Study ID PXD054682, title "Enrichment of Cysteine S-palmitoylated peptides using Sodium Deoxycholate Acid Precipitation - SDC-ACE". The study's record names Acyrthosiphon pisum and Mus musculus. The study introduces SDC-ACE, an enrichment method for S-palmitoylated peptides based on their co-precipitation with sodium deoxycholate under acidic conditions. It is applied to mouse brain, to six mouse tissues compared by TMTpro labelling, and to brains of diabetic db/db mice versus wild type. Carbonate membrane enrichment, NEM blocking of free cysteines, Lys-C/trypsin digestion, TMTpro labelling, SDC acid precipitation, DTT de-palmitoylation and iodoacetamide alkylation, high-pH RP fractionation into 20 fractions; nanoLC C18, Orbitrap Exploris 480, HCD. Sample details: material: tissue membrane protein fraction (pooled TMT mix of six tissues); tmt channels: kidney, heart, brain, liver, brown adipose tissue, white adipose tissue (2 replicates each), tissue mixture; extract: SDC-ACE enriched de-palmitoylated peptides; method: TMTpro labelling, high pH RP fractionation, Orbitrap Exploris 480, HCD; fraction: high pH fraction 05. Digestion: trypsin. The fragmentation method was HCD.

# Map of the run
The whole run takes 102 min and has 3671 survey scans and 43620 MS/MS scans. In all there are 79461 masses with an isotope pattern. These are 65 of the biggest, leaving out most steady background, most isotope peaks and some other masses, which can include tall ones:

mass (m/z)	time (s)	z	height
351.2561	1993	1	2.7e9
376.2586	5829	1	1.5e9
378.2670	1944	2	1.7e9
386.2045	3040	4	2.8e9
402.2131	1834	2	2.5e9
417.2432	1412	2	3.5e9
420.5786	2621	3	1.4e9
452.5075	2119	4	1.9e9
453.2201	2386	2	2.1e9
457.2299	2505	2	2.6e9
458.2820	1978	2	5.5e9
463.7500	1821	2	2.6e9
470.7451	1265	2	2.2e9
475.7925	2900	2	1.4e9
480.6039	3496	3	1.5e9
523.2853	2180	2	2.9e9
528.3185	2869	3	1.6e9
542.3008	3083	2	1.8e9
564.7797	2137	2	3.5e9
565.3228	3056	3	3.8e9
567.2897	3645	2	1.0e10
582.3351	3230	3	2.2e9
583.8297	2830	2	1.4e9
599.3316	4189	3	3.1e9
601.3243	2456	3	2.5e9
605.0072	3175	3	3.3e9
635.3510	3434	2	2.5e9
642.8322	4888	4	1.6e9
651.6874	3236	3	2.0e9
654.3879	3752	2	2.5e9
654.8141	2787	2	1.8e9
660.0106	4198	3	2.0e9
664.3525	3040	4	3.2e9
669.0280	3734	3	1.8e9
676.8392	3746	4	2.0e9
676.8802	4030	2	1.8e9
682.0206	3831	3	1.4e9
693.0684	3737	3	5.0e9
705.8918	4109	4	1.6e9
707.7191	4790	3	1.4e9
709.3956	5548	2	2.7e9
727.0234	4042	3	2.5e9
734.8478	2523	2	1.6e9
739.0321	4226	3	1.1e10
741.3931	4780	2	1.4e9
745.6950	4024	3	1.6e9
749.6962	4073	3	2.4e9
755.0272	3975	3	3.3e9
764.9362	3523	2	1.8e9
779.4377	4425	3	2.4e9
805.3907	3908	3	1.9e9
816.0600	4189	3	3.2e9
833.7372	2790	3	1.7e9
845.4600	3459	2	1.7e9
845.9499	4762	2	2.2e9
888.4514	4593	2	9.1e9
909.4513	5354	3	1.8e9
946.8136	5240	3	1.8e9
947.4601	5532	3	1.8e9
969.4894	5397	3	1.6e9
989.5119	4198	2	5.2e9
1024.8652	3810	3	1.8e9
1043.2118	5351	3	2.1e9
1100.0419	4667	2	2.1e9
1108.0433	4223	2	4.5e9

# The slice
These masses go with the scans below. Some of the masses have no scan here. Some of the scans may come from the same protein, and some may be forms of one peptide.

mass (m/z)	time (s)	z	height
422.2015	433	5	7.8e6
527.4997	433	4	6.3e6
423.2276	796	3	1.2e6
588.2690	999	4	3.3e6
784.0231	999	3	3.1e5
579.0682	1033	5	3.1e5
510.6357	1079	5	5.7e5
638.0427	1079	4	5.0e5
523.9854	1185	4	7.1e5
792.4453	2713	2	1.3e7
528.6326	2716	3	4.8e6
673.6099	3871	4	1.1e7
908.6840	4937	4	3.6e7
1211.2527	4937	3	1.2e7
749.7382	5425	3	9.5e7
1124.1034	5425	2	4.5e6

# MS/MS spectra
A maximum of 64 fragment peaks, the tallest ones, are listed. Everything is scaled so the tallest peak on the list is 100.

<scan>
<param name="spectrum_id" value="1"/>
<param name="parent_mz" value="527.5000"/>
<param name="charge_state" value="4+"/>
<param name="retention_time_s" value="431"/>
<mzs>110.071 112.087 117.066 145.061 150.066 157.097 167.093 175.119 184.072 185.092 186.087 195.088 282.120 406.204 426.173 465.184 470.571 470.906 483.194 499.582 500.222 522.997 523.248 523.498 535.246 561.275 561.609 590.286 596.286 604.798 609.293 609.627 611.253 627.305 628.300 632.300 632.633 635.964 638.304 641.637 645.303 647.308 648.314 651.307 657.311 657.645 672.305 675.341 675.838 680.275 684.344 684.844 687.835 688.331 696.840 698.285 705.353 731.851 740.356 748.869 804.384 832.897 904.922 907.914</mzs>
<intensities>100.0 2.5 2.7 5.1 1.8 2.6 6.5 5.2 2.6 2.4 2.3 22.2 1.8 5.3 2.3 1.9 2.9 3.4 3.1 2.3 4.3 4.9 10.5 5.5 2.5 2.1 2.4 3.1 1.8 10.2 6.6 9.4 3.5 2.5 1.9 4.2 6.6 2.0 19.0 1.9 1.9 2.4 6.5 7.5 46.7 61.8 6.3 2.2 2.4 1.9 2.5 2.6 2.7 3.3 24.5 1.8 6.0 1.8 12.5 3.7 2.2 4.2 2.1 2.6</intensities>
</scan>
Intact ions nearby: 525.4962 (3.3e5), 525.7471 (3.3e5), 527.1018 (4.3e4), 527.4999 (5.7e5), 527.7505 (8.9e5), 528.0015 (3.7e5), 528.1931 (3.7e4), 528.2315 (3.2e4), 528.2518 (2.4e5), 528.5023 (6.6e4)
Ions assigned: imm(H) at 110.071, imm(R-NH3) at 112.087, internal-GS-CO at 117.066, internal-GS at 145.061, internal-SP-CO at 157.097, a2 at 167.093, y1 at 175.119, internal-SP at 185.092, internal-GQ at 186.087, b2 at 195.088, b3 at 282.120, y4 at 406.204, b5 at 426.173, b6-H2O at 465.184, y13+++ at 470.571, y13+++ iso1 at 470.906, b6 at 483.194, y14+++ at 499.582, precursor-H2O++++ at 522.997, precursor-NH3++++ at 523.248, precursor-NH3++++ iso1 at 523.498, y5 at 535.246, y16+++ at 561.275, y16+++ iso1 at 561.609, y17+++ at 590.286, y11-NH3++ at 604.798, y18+++ at 609.293, y18+++ iso1 at 609.627, b7 at 611.253, y19+++ at 638.304, y12-NH3++ at 648.314, y20+++ at 657.311, y20+++ iso1 at 657.645, y6 at 672.305, b8-H2O at 680.275, y13-NH3++ at 696.840, b8 at 698.285, y13++ at 705.353, y14-NH3++ at 740.356, y14++ at 748.869, y15-NH3++ at 804.384, y16-NH3++ at 832.897, y18-NH3++ at 904.922
First choice: HGSGSGQSPSPSRGRHESGSR - 99%
From: Hornerin (HRNR, Q86YZ3, Homo sapiens), a common contaminant

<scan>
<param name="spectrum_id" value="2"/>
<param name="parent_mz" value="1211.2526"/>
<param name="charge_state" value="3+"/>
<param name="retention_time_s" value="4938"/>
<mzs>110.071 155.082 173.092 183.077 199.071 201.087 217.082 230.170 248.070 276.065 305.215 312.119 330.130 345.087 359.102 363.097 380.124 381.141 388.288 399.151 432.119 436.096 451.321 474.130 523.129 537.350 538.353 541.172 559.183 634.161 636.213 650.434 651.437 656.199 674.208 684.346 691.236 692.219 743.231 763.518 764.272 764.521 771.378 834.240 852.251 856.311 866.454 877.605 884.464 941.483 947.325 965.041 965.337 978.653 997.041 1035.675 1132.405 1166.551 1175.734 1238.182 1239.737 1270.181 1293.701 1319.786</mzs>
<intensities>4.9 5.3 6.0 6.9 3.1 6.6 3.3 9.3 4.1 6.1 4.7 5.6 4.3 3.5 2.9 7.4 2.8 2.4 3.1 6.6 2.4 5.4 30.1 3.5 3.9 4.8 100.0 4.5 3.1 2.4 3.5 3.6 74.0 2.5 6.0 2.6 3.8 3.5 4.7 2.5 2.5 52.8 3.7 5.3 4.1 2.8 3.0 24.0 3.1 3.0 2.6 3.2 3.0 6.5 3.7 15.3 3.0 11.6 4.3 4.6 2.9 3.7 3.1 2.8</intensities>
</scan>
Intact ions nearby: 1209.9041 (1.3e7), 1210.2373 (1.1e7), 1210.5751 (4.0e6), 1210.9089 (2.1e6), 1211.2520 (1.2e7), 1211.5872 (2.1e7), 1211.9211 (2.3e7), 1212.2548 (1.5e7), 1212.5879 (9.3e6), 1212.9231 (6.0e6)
Ions assigned: imm(H) at 110.071, a2 at 173.092, b2-H2O at 183.077, internal-ES-H2O at 199.071, b2 at 201.087, internal-ES at 217.082, internal-SC[Carbamidomethyl] at 248.070, internal-C[Carbamidomethyl]D at 276.065, whole tag at 305.215, b3-H2O at 312.119, b3 at 330.130, internal-SC[Carbamidomethyl]D-H2O at 345.087, internal-SC[Carbamidomethyl]D at 363.097, b4-H2O at 399.151, internal-C[Carbamidomethyl]DC[Carbamidomethyl] at 436.096, y1 at 451.321, internal-SC[Carbamidomethyl]DC[Carbamidomethyl] at 523.129, y2 at 538.353, b5-H2O at 559.183, y3 at 651.437, b6-H2O at 674.208, b6 at 692.219, y4 at 764.521, b7-H2O at 834.240, b7 at 852.251, y5 at 877.605, b8-H2O at 947.325, y18-CH4SO++ at 965.041, b8 at 965.337, y6 at 978.653, y18++ at 997.041, y7 at 1035.675, b10-H2O at 1132.405, y9-CH4SO at 1175.734, y23-CH4SO++ at 1238.182, y9 at 1239.737, y23++ at 1270.181, y11-CH4SO at 1319.786
First choice: EAESC[Carbamidomethyl]DC[Carbamidomethyl]LQGFQLTHSLGGGTGSGM[Oxidation]GTLLISK[TMTpro] - 90%
From: Tubulin beta-4A chain (Tubb4a, Q9D6F9) (or a close relative)

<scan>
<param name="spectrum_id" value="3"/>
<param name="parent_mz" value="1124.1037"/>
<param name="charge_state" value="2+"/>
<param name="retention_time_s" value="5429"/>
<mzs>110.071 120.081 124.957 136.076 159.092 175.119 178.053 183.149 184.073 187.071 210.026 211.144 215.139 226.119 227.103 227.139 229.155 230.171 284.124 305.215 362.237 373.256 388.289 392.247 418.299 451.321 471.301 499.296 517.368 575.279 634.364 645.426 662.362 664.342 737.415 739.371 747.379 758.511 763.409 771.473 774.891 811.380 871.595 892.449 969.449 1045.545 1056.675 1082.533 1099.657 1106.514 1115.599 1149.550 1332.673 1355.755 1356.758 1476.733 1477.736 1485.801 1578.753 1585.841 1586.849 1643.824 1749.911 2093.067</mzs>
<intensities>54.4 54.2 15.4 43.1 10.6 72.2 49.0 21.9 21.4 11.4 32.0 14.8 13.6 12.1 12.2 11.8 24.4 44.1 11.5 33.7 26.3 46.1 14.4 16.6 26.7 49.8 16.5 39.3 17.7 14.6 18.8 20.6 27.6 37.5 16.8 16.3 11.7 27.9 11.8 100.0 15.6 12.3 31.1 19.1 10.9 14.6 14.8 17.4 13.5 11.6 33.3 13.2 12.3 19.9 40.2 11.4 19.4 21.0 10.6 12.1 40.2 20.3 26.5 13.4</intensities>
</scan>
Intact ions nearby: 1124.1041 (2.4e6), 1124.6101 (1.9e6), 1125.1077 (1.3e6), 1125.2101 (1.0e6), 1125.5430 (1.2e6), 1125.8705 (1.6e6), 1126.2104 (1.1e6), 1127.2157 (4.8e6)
Ions assigned: imm(H) at 110.071, imm(Y) at 136.076, y1 at 175.119, whole tag at 305.215, b1 at 362.237, y3 at 373.256, a2 at 471.301, b2 at 499.296, a3 at 634.364, b3 at 662.362, b4 at 763.409, y7 at 771.473, b5 at 892.449, precursor-NH3++ at 1115.599, b8 at 1149.550, y13 at 1355.755, b11 at 1476.733, b11 iso1 at 1477.736, y15 at 1585.841
First choice: [TMTpro]-GHYTEGAELVDAVLDVVR - 99%
From: Tubulin beta-4A chain (Tubb4a, Q9D6F9)

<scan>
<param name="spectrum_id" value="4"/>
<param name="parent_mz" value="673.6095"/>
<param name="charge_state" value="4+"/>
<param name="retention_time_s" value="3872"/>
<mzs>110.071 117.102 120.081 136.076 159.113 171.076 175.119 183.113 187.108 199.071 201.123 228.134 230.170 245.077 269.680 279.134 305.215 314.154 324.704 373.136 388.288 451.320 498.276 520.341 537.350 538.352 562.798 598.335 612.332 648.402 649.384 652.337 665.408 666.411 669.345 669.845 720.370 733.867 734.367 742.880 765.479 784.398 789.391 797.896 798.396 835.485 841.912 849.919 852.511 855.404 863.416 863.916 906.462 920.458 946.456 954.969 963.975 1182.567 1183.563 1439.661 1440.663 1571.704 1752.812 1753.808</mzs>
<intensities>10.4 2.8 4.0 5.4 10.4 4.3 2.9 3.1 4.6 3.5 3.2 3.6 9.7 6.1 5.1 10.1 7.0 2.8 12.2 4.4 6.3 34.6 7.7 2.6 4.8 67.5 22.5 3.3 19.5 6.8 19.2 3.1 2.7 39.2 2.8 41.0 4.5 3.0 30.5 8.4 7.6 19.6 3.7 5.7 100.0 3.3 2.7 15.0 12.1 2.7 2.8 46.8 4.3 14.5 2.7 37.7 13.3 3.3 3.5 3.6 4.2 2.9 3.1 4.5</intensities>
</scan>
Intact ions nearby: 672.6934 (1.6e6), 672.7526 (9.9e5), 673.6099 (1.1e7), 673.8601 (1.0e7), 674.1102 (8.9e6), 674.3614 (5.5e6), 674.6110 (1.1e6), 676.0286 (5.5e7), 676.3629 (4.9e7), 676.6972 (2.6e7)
Ions assigned: internal-SV-CO at 159.113, internal-LS-H2O at 183.113, internal-SV at 187.108, internal-LS at 201.123, internal-VQ at 228.134, internal-DE at 245.077, y2++ at 269.680, whole tag at 305.215, y3-H2O++ at 324.704, internal-DEQ at 373.136, y1 at 451.320, b6++ at 498.276, y2-H2O at 520.341, y2 at 538.352, b7++ at 562.798, b8++ at 612.332, y3-H2O at 648.402, y3-NH3 at 649.384, y3 at 666.411, b9++ at 669.845, b10++ at 734.367, y4 at 765.479, b11-H2O++ at 789.391, b11++ at 798.396, y5-NH3 at 835.485, y5 at 852.511, b12-NH3++ at 855.404, b12++ at 863.916, b13++ at 920.458, b14-H2O++ at 954.969, b14++ at 963.975
First choice: GRMSMK[TMTpro]EVDEQMLSVQSK[TMTpro] - 99%
From: Tubulin beta-4A chain (Tubb4a, Q9D6F9)

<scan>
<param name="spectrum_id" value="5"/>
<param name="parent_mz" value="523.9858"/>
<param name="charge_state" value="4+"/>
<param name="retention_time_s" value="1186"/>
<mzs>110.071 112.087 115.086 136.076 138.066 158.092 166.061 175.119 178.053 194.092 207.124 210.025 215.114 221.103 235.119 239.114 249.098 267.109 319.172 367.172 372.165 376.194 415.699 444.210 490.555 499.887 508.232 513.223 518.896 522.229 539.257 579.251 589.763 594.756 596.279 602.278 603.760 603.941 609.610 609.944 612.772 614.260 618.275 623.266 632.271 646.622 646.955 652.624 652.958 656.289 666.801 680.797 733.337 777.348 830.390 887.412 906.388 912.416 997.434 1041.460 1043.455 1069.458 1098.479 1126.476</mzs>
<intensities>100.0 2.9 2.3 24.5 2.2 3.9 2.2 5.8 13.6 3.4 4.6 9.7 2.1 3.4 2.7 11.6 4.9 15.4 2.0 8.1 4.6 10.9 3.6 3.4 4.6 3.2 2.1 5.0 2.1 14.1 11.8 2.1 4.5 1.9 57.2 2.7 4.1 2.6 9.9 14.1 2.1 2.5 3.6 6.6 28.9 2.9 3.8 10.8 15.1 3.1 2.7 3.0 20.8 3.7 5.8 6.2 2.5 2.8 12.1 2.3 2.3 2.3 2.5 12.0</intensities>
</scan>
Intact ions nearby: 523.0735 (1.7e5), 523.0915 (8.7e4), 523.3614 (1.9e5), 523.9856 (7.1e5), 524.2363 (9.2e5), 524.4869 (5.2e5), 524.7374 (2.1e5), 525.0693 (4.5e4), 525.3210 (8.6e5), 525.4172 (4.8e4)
Ions assigned: imm(H) at 110.071, imm(R-NH3) at 112.087, imm(Y) at 136.076, y1-NH3 at 158.092, y1 at 175.119, internal-PH-CO at 207.124, y2-NH3 at 215.114, internal-PH at 235.119, a2 at 239.114, b2-H2O at 249.098, b2 at 267.109, y3 at 319.172, y7++ at 367.172, y4 at 376.194, y8++ at 415.699, y9++ at 444.210, b14+++ at 499.887, b10-H2O++ at 513.223, b15+++ at 518.896, b10++ at 522.229, y5 at 539.257, y6-NH3 at 579.251, b11-H2O++ at 594.756, y6 at 596.279, b11++ at 603.760, y18+++ at 609.610, y18+++ iso1 at 609.944, y12++ at 612.772, b12-H2O++ at 623.266, b12++ at 632.271, y19+++ at 652.624, y19+++ iso1 at 652.958, y13++ at 656.289, b13++ at 680.797, y7 at 733.337, y8 at 830.390, y9 at 887.412, b10 at 1043.455
First choice: HESGSRQSSSYGPHGYGSGR - 99%
From: Hornerin (HRNR, Q86YZ3, Homo sapiens), a common contaminant

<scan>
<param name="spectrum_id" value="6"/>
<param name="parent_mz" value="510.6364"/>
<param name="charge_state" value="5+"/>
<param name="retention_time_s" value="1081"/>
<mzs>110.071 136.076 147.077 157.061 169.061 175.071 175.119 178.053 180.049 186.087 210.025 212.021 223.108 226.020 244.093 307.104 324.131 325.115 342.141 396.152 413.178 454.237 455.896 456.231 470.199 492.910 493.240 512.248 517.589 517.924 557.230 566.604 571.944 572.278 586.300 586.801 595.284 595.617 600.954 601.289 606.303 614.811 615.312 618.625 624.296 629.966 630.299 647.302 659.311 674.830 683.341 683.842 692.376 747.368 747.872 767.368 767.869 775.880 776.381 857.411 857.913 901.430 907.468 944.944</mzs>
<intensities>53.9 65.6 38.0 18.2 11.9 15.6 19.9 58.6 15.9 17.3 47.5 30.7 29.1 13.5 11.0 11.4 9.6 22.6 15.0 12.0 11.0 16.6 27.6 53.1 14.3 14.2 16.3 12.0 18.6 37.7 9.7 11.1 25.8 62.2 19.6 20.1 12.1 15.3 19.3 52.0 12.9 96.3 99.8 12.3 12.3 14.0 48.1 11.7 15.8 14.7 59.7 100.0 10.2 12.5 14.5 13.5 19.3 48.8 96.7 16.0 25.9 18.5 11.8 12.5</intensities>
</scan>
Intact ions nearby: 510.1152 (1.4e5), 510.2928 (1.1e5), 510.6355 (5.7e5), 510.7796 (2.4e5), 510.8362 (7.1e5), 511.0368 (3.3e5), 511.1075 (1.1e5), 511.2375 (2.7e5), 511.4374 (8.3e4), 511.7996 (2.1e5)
Ions assigned: imm(H) at 110.071, imm(Y) at 136.076, b2-NH3 at 169.061, y1 at 175.119, b2 at 186.087, b4-H2O at 342.141, b5-H2O at 413.178, y13+++ at 455.896, y4 at 456.231, b6-H2O at 470.199, y15+++ at 517.589, b7-H2O at 557.230, y16+++ at 571.944, y11++ at 586.300, y11++ iso1 at 586.801, y17+++ at 600.954, y12-NH3++ at 606.303, y12++ at 614.811, y12++ iso1 at 615.312, y18+++ at 629.966, y13-NH3++ at 674.830, y13++ at 683.341, y14++ at 747.368, y14++ iso1 at 747.872, y15++ at 775.880, y16++ at 857.411, y16++ iso1 at 857.913
First choice: QGSSAGSSSSYGQHGSGSRQSLGHSR - 90%
From: Hornerin (HRNR, Q86YZ3, Homo sapiens), a common contaminant

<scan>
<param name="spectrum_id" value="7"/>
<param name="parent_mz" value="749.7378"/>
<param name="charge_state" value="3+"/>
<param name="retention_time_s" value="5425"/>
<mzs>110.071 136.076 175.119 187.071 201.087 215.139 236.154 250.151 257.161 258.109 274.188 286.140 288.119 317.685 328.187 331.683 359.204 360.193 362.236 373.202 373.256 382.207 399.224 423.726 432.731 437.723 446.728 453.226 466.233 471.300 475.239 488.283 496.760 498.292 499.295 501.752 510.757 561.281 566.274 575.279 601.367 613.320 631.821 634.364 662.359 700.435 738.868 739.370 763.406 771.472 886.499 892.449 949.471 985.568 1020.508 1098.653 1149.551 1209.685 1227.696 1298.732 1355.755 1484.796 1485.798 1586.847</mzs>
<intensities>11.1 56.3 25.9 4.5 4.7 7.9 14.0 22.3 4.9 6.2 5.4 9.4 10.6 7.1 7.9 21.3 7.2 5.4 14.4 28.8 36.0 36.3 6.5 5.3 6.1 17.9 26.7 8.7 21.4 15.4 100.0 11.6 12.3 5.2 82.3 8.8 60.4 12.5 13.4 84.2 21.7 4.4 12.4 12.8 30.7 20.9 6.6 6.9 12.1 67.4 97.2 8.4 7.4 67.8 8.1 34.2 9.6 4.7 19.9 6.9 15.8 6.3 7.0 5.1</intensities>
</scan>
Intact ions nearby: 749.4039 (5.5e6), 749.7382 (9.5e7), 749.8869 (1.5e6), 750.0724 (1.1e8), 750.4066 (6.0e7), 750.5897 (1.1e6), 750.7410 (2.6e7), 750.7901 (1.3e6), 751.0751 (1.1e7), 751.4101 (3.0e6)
The same neutral mass as scan 3, at another charge and at about the same time. The peaks in common include that scan's b3, b4, b5, b8, y1, y3, y7 and y13.
Ions assigned: imm(H) at 110.071, imm(Y) at 136.076, y1 at 175.119, internal-EG at 187.071, internal-AE at 201.087, b2++ at 250.151, y2-NH3 at 257.161, internal-EGA at 258.109, y2 at 274.188, internal-VDA at 286.140, internal-TEG at 288.119, internal-LVD at 328.187, b3++ at 331.683, b1 at 362.236, b4-H2O++ at 373.202, y3 at 373.256, b4++ at 382.207, internal-LVDA at 399.224, b5-H2O++ at 437.723, b5++ at 446.728, b6-H2O++ at 466.233, a2 at 471.300, b6++ at 475.239, y4 at 488.283, b2 at 499.295, b7-H2O++ at 501.752, b7++ at 510.757, b8-H2O++ at 566.274, b8++ at 575.279, y5 at 601.367, b9++ at 631.821, a3 at 634.364, b3 at 662.359, y6 at 700.435, b11++ at 738.868, b11++ iso1 at 739.370, b4 at 763.406, y7 at 771.472, y8 at 886.499, b5 at 892.449, b6 at 949.471, y9 at 985.568, b7 at 1020.508, y10 at 1098.653, b8 at 1149.551, y11-H2O at 1209.685, y11 at 1227.696, y12 at 1298.732, y13 at 1355.755, y14 at 1484.796, y14 iso1 at 1485.798
First choice: [TMTpro]-GHYTEGAELVDAVLDVVR - 99%
From: Tubulin beta-4A chain (Tubb4a, Q9D6F9)

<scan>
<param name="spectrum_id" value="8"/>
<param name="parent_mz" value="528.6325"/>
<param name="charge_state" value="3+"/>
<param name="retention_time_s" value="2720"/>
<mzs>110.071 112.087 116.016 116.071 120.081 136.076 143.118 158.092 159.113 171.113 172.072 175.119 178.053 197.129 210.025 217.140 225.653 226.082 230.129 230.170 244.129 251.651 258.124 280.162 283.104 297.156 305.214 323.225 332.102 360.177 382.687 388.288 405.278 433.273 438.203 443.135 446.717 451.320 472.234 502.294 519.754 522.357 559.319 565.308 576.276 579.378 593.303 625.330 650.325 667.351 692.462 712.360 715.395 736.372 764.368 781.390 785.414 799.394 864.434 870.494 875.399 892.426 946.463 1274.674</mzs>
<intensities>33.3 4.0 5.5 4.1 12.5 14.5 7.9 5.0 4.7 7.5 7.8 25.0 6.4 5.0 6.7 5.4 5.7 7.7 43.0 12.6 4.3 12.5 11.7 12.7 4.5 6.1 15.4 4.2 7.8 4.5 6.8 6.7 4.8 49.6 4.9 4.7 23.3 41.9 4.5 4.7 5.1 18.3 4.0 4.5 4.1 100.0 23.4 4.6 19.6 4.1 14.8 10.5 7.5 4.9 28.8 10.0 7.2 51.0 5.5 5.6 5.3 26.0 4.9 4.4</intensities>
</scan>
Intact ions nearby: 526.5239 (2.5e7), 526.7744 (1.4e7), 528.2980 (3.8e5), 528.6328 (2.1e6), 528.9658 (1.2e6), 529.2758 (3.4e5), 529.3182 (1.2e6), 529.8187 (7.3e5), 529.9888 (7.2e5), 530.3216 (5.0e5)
Ions assigned: internal-IG-CO at 143.118, internal-IG at 171.113, internal-GN at 172.072, whole tag at 305.214, internal-C[Carbamidomethyl]GN at 332.102, a1 at 405.278, b1 at 433.273, y1 at 451.320, y2 at 522.357, a2 at 565.308, b2-NH3 at 576.276, y3 at 579.378, b2 at 593.303, b3 at 650.325, y4 at 692.462, a4 at 736.372, b4 at 764.368, a5 at 864.434, b5-NH3 at 875.399, b5 at 892.426
First choice: [TMTpro]-QC[Carbamidomethyl]GNQIGAK[TMTpro] - 99%
From: Tubulin beta-4A chain (Tubb4a, Q9D6F9) (or a close relative)

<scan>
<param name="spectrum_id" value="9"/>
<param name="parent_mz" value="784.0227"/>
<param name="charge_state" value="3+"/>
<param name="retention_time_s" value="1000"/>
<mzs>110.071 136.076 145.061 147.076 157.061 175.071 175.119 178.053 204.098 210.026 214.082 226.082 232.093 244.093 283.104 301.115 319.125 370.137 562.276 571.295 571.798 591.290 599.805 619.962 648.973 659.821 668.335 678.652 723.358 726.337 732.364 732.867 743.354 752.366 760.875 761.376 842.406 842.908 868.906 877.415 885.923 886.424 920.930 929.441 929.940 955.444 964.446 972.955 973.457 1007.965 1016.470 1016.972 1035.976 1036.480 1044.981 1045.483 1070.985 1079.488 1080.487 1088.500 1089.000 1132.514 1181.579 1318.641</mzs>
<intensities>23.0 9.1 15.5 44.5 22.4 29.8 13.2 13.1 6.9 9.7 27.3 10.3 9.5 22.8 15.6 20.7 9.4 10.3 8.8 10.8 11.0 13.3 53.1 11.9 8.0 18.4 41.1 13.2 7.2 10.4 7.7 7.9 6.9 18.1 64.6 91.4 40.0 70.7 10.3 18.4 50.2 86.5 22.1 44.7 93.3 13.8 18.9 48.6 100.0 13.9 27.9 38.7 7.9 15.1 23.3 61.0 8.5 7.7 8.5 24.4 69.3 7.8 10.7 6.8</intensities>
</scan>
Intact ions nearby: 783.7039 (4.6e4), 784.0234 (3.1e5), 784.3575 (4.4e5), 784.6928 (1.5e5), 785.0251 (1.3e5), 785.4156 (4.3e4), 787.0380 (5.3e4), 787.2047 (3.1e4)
Ions assigned: imm(H) at 110.071, imm(Y) at 136.076, internal-SG at 145.061, a2 at 147.076, b2-H2O at 157.061, b2 at 175.071, y1 at 175.119, internal-SSG-H2O at 214.082, internal-SSG at 232.093, b3-H2O at 244.093, b4-H2O at 301.115, b4 at 319.125, y11++ at 571.295, y11++ iso1 at 571.798, y12-NH3++ at 591.290, y12++ at 599.805, y13-NH3++ at 659.821, y13++ at 668.335, y14-H2O++ at 723.358, y14++ at 732.364, y14++ iso1 at 732.867, y15-NH3++ at 752.366, y15++ at 760.875, y15++ iso1 at 761.376, y16++ at 842.406, y16++ iso1 at 842.908, y17-NH3++ at 877.415, y17++ at 885.923, y17++ iso1 at 886.424, y18-NH3++ at 920.930, y18++ at 929.441, y18++ iso1 at 929.940, y19-NH3++ at 964.446, y19++ at 972.955, y19++ iso1 at 973.457, y20-NH3++ at 1007.965, y20++ at 1016.470, y20++ iso1 at 1016.972, y21-H2O++ at 1035.976, y21-H2O++ iso1 at 1036.480, y21++ at 1044.981, y22++ at 1088.500, y12-NH3 at 1181.579, y13-NH3 at 1318.641
First choice: SSSGSSSSYGQHGSGSRQSLGHGR - 99%
From: Hornerin (HRNR, Q86YZ3, Homo sapiens), a common contaminant

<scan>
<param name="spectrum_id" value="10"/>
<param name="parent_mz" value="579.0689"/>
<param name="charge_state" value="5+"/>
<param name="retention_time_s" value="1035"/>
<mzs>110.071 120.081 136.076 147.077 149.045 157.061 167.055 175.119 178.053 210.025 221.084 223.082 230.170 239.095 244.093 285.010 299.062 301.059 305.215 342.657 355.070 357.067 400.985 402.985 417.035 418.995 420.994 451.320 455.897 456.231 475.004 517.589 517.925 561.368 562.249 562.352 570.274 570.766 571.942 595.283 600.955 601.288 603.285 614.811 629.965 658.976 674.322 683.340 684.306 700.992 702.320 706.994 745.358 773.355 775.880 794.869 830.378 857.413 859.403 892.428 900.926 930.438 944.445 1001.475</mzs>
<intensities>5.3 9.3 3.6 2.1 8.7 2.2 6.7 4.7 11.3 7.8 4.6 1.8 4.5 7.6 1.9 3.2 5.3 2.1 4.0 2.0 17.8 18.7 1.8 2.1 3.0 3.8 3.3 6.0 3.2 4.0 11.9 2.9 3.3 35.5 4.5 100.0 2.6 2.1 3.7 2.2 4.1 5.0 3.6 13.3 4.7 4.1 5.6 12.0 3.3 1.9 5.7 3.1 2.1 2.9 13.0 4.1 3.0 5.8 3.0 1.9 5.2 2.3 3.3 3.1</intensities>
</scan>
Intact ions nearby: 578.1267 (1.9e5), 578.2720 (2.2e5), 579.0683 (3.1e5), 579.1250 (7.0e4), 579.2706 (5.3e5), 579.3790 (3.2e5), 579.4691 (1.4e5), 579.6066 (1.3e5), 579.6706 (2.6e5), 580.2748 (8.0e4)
Against scan 6, the neutral mass is about 342.16 Da heavier. Recurring here: scan 6's y13++, y13+++, y15++, y15+++, y16++, y16+++, y17+++ and y18+++.
Ions assigned: imm(H) at 110.071, imm(Y) at 136.076, y1 at 175.119, b7-H2O++ at 342.657, y13+++ at 455.897, y4 at 456.231, y15+++ at 517.589, y15+++ iso1 at 517.925, y16+++ at 571.942, y17+++ at 600.955, y17+++ iso1 at 601.288, y12++ at 614.811, y18+++ at 629.965, y19+++ at 658.976, a7 at 674.322, y13++ at 683.340, b7-H2O at 684.306, b7 at 702.320, y21+++ at 706.994, a8 at 745.358, b8 at 773.355, y15++ at 775.880, b9 at 830.378, y16++ at 857.413, y17++ at 900.926, y18++ at 944.445
First choice: GERQGSSAGSSSSYGQHGSGSRQSLGHSR - 90%
From: Hornerin (HRNR, Q86YZ3, Homo sapiens), a common contaminant

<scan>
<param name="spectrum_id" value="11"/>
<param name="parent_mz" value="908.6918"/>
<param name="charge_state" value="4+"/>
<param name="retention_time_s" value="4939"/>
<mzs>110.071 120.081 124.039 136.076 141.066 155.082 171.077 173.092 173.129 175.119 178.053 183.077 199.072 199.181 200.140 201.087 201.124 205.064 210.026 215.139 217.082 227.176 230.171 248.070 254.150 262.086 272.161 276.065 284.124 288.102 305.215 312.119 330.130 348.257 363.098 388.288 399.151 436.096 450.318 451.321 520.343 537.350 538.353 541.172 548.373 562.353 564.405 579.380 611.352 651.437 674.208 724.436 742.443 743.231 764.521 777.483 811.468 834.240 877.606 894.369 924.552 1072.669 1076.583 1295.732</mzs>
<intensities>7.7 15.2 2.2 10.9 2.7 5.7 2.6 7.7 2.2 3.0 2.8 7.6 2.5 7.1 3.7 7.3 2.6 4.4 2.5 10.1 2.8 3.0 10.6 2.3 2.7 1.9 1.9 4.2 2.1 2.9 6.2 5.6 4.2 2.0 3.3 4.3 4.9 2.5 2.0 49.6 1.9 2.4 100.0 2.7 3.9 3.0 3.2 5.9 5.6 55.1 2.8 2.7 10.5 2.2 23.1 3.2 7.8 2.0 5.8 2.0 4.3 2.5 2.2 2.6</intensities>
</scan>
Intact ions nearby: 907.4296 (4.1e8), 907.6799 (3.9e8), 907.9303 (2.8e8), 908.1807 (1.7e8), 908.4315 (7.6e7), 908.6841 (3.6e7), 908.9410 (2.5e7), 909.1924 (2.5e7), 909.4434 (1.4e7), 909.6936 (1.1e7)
Same neutral mass as scan 2, at another charge and at about the same time. The peaks in common include that scan's b2, b3, y1, y2, y3, y4 and y5.
Ions assigned: imm(H) at 110.071, imm(F) at 120.081, a2 at 173.092, internal-SL-CO at 173.129, b2-H2O at 183.077, internal-ES-H2O at 199.072, internal-LL-CO at 199.181, b2 at 201.087, internal-SL at 201.124, internal-GM[Oxidation] at 205.064, internal-LT at 215.139, internal-ES at 217.082, internal-LL at 227.176, internal-SC[Carbamidomethyl] at 248.070, internal-GTL-H2O at 254.150, internal-GM[Oxidation]G at 262.086, internal-GTL at 272.161, internal-C[Carbamidomethyl]D at 276.065, whole tag at 305.215, b3-H2O at 312.119, b3 at 330.130, internal-SC[Carbamidomethyl]D at 363.098, b4-H2O at 399.151, internal-C[Carbamidomethyl]DC[Carbamidomethyl] at 436.096, y1 at 451.321, y2-H2O at 520.343, y2 at 538.353, y3 at 651.437, b6-H2O at 674.208, y4 at 764.521, b7-H2O at 834.240, y5 at 877.606
First choice: EAESC[Carbamidomethyl]DC[Carbamidomethyl]LQGFQLTHSLGGGTGSGM[Oxidation]GTLLISK[TMTpro] - 60%; something else - 40%
From: Tubulin beta-4A chain (Tubb4a, Q9D6F9) (or a close relative), if the peptide is right

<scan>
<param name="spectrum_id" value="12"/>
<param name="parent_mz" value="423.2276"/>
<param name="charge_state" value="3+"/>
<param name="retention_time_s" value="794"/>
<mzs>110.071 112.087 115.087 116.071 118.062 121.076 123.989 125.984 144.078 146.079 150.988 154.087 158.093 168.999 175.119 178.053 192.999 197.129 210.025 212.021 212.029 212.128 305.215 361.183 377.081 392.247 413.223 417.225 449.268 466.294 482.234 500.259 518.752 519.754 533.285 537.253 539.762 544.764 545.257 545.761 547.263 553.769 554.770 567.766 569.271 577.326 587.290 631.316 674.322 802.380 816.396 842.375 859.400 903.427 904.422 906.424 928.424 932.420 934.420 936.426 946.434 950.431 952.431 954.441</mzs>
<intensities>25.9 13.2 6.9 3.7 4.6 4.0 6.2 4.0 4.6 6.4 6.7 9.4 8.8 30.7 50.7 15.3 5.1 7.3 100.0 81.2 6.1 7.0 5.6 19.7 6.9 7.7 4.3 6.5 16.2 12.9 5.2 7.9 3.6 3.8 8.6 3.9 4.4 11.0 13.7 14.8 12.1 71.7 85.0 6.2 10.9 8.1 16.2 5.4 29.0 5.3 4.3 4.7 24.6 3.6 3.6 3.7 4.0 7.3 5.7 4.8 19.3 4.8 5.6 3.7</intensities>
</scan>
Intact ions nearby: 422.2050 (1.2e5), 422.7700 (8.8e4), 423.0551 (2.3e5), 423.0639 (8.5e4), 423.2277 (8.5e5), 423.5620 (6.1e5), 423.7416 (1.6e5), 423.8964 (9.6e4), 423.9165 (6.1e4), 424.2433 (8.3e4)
Ions assigned: imm(R-NH3) at 112.087, y1-NH3 at 158.093, y1 at 175.119, whole tag at 305.215, y3 at 361.183, b1 at 392.247, precursor-H2O+++ at 417.225, b2 at 449.268, y4-NH3 at 500.259, b3 at 577.326, y5-NH3 at 587.290, y6-NH3 at 674.322, y7-NH3 at 802.380, y8-NH3 at 859.400
First choice: [TMTpro]-SGQSSRGER - 98%
From: Hornerin (HRNR, Q86YZ3, Homo sapiens), a common contaminant

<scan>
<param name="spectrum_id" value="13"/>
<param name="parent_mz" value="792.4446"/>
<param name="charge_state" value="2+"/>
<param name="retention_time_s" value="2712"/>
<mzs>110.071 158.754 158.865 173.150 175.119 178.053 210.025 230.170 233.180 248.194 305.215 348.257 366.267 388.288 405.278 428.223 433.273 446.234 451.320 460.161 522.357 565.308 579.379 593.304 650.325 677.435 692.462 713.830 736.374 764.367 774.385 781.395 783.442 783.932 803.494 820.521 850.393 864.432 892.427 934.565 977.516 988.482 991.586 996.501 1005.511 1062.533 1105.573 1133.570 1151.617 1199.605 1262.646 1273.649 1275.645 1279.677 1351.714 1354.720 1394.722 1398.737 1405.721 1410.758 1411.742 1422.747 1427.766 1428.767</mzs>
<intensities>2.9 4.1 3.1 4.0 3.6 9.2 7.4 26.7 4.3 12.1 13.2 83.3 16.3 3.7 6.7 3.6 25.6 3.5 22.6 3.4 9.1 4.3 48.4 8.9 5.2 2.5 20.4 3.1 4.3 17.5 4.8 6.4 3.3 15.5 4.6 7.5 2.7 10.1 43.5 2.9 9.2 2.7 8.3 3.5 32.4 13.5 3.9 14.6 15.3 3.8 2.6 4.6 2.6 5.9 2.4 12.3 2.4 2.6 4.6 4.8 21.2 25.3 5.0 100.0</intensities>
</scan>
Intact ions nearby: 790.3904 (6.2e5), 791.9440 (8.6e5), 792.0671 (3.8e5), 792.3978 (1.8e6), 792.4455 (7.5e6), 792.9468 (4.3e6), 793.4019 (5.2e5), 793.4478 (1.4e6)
Same neutral mass as scan 8, at another charge and at about the same time. Recurring here: scan 8's b2, b3, b4, b5, y1, y2, y3 and y4.
Ions assigned: whole tag at 305.215, a1 at 405.278, b1 at 433.273, y1 at 451.320, internal-C[Carbamidomethyl]GNQ at 460.161, y2 at 522.357, a2 at 565.308, y3 at 579.379, b2 at 593.304, b3 at 650.325, y4 at 692.462, a4 at 736.374, b4 at 764.367, precursor-H2O++ at 783.442, precursor-NH3++ at 783.932, y5-NH3 at 803.494, y5 at 820.521, a5 at 864.432, b5 at 892.427, y6 at 934.565, a6 at 977.516, b6-NH3 at 988.482, y7 at 991.586, b6 at 1005.511, b7 at 1062.533, a8 at 1105.573, b8 at 1133.570, y8 at 1151.617
First choice: [TMTpro]-QC[Carbamidomethyl]GNQIGAK[TMTpro] - 99%
From: Tubulin beta-4A chain (Tubb4a, Q9D6F9) (or a close relative)

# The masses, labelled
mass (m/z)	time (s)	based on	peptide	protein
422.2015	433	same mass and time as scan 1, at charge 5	HGSGSGQSPSPSRGRHESGSR	HRNR of Homo sapiens, a contaminant
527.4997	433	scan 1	HGSGSGQSPSPSRGRHESGSR	HRNR of Homo sapiens, a contaminant
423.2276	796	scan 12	[TMTpro]-SGQSSRGER	HRNR of Homo sapiens, a contaminant
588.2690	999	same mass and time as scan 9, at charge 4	SSSGSSSSYGQHGSGSRQSLGHGR	HRNR of Homo sapiens, a contaminant
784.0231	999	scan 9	SSSGSSSSYGQHGSGSRQSLGHGR	HRNR of Homo sapiens, a contaminant
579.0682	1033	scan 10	GERQGSSAGSSSSYGQHGSGSRQSLGHSR	HRNR of Homo sapiens, a contaminant
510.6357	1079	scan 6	QGSSAGSSSSYGQHGSGSRQSLGHSR	HRNR of Homo sapiens, a contaminant
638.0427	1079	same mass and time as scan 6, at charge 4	QGSSAGSSSSYGQHGSGSRQSLGHSR	HRNR of Homo sapiens, a contaminant
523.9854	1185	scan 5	HESGSRQSSSYGPHGYGSGR	HRNR of Homo sapiens, a contaminant
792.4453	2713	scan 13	[TMTpro]-QC[Carbamidomethyl]GNQIGAK[TMTpro]	Tubb4a (or a close relative)
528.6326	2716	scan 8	[TMTpro]-QC[Carbamidomethyl]GNQIGAK[TMTpro]	Tubb4a (or a close relative)
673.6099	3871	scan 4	GRMSMK[TMTpro]EVDEQMLSVQSK[TMTpro]	Tubb4a
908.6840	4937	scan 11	EAESC[Carbamidomethyl]DC[Carbamidomethyl]LQGFQLTHSLGGGTGSGM[Oxidation]GTLLISK[TMTpro] (uncertain)	Tubb4a (or a close relative), if the peptide is right
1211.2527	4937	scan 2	EAESC[Carbamidomethyl]DC[Carbamidomethyl]LQGFQLTHSLGGGTGSGM[Oxidation]GTLLISK[TMTpro]	Tubb4a (or a close relative)
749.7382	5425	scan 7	[TMTpro]-GHYTEGAELVDAVLDVVR	Tubb4a
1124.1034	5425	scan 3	[TMTpro]-GHYTEGAELVDAVLDVVR	Tubb4a

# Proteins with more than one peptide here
- Scans 1, 5, 6, 9, 10 and 12: 6 peptides of Hornerin (HRNR, Q86YZ3, Homo sapiens), a common contaminant. These scans cover residues 264-272, 275-298 and 504-567 of its 2850 residues.
- Scans 2, 3, 4, 7, 8 and 13: 4 peptides of Tubulin beta-4A chain (Tubb4a, Q9D6F9). These scans cover residues 11-19, 104-121, 123-154 and 319-336 of its 444 residues. 2 of the peptides could also come from a close relative. Scan 11 may belong here too.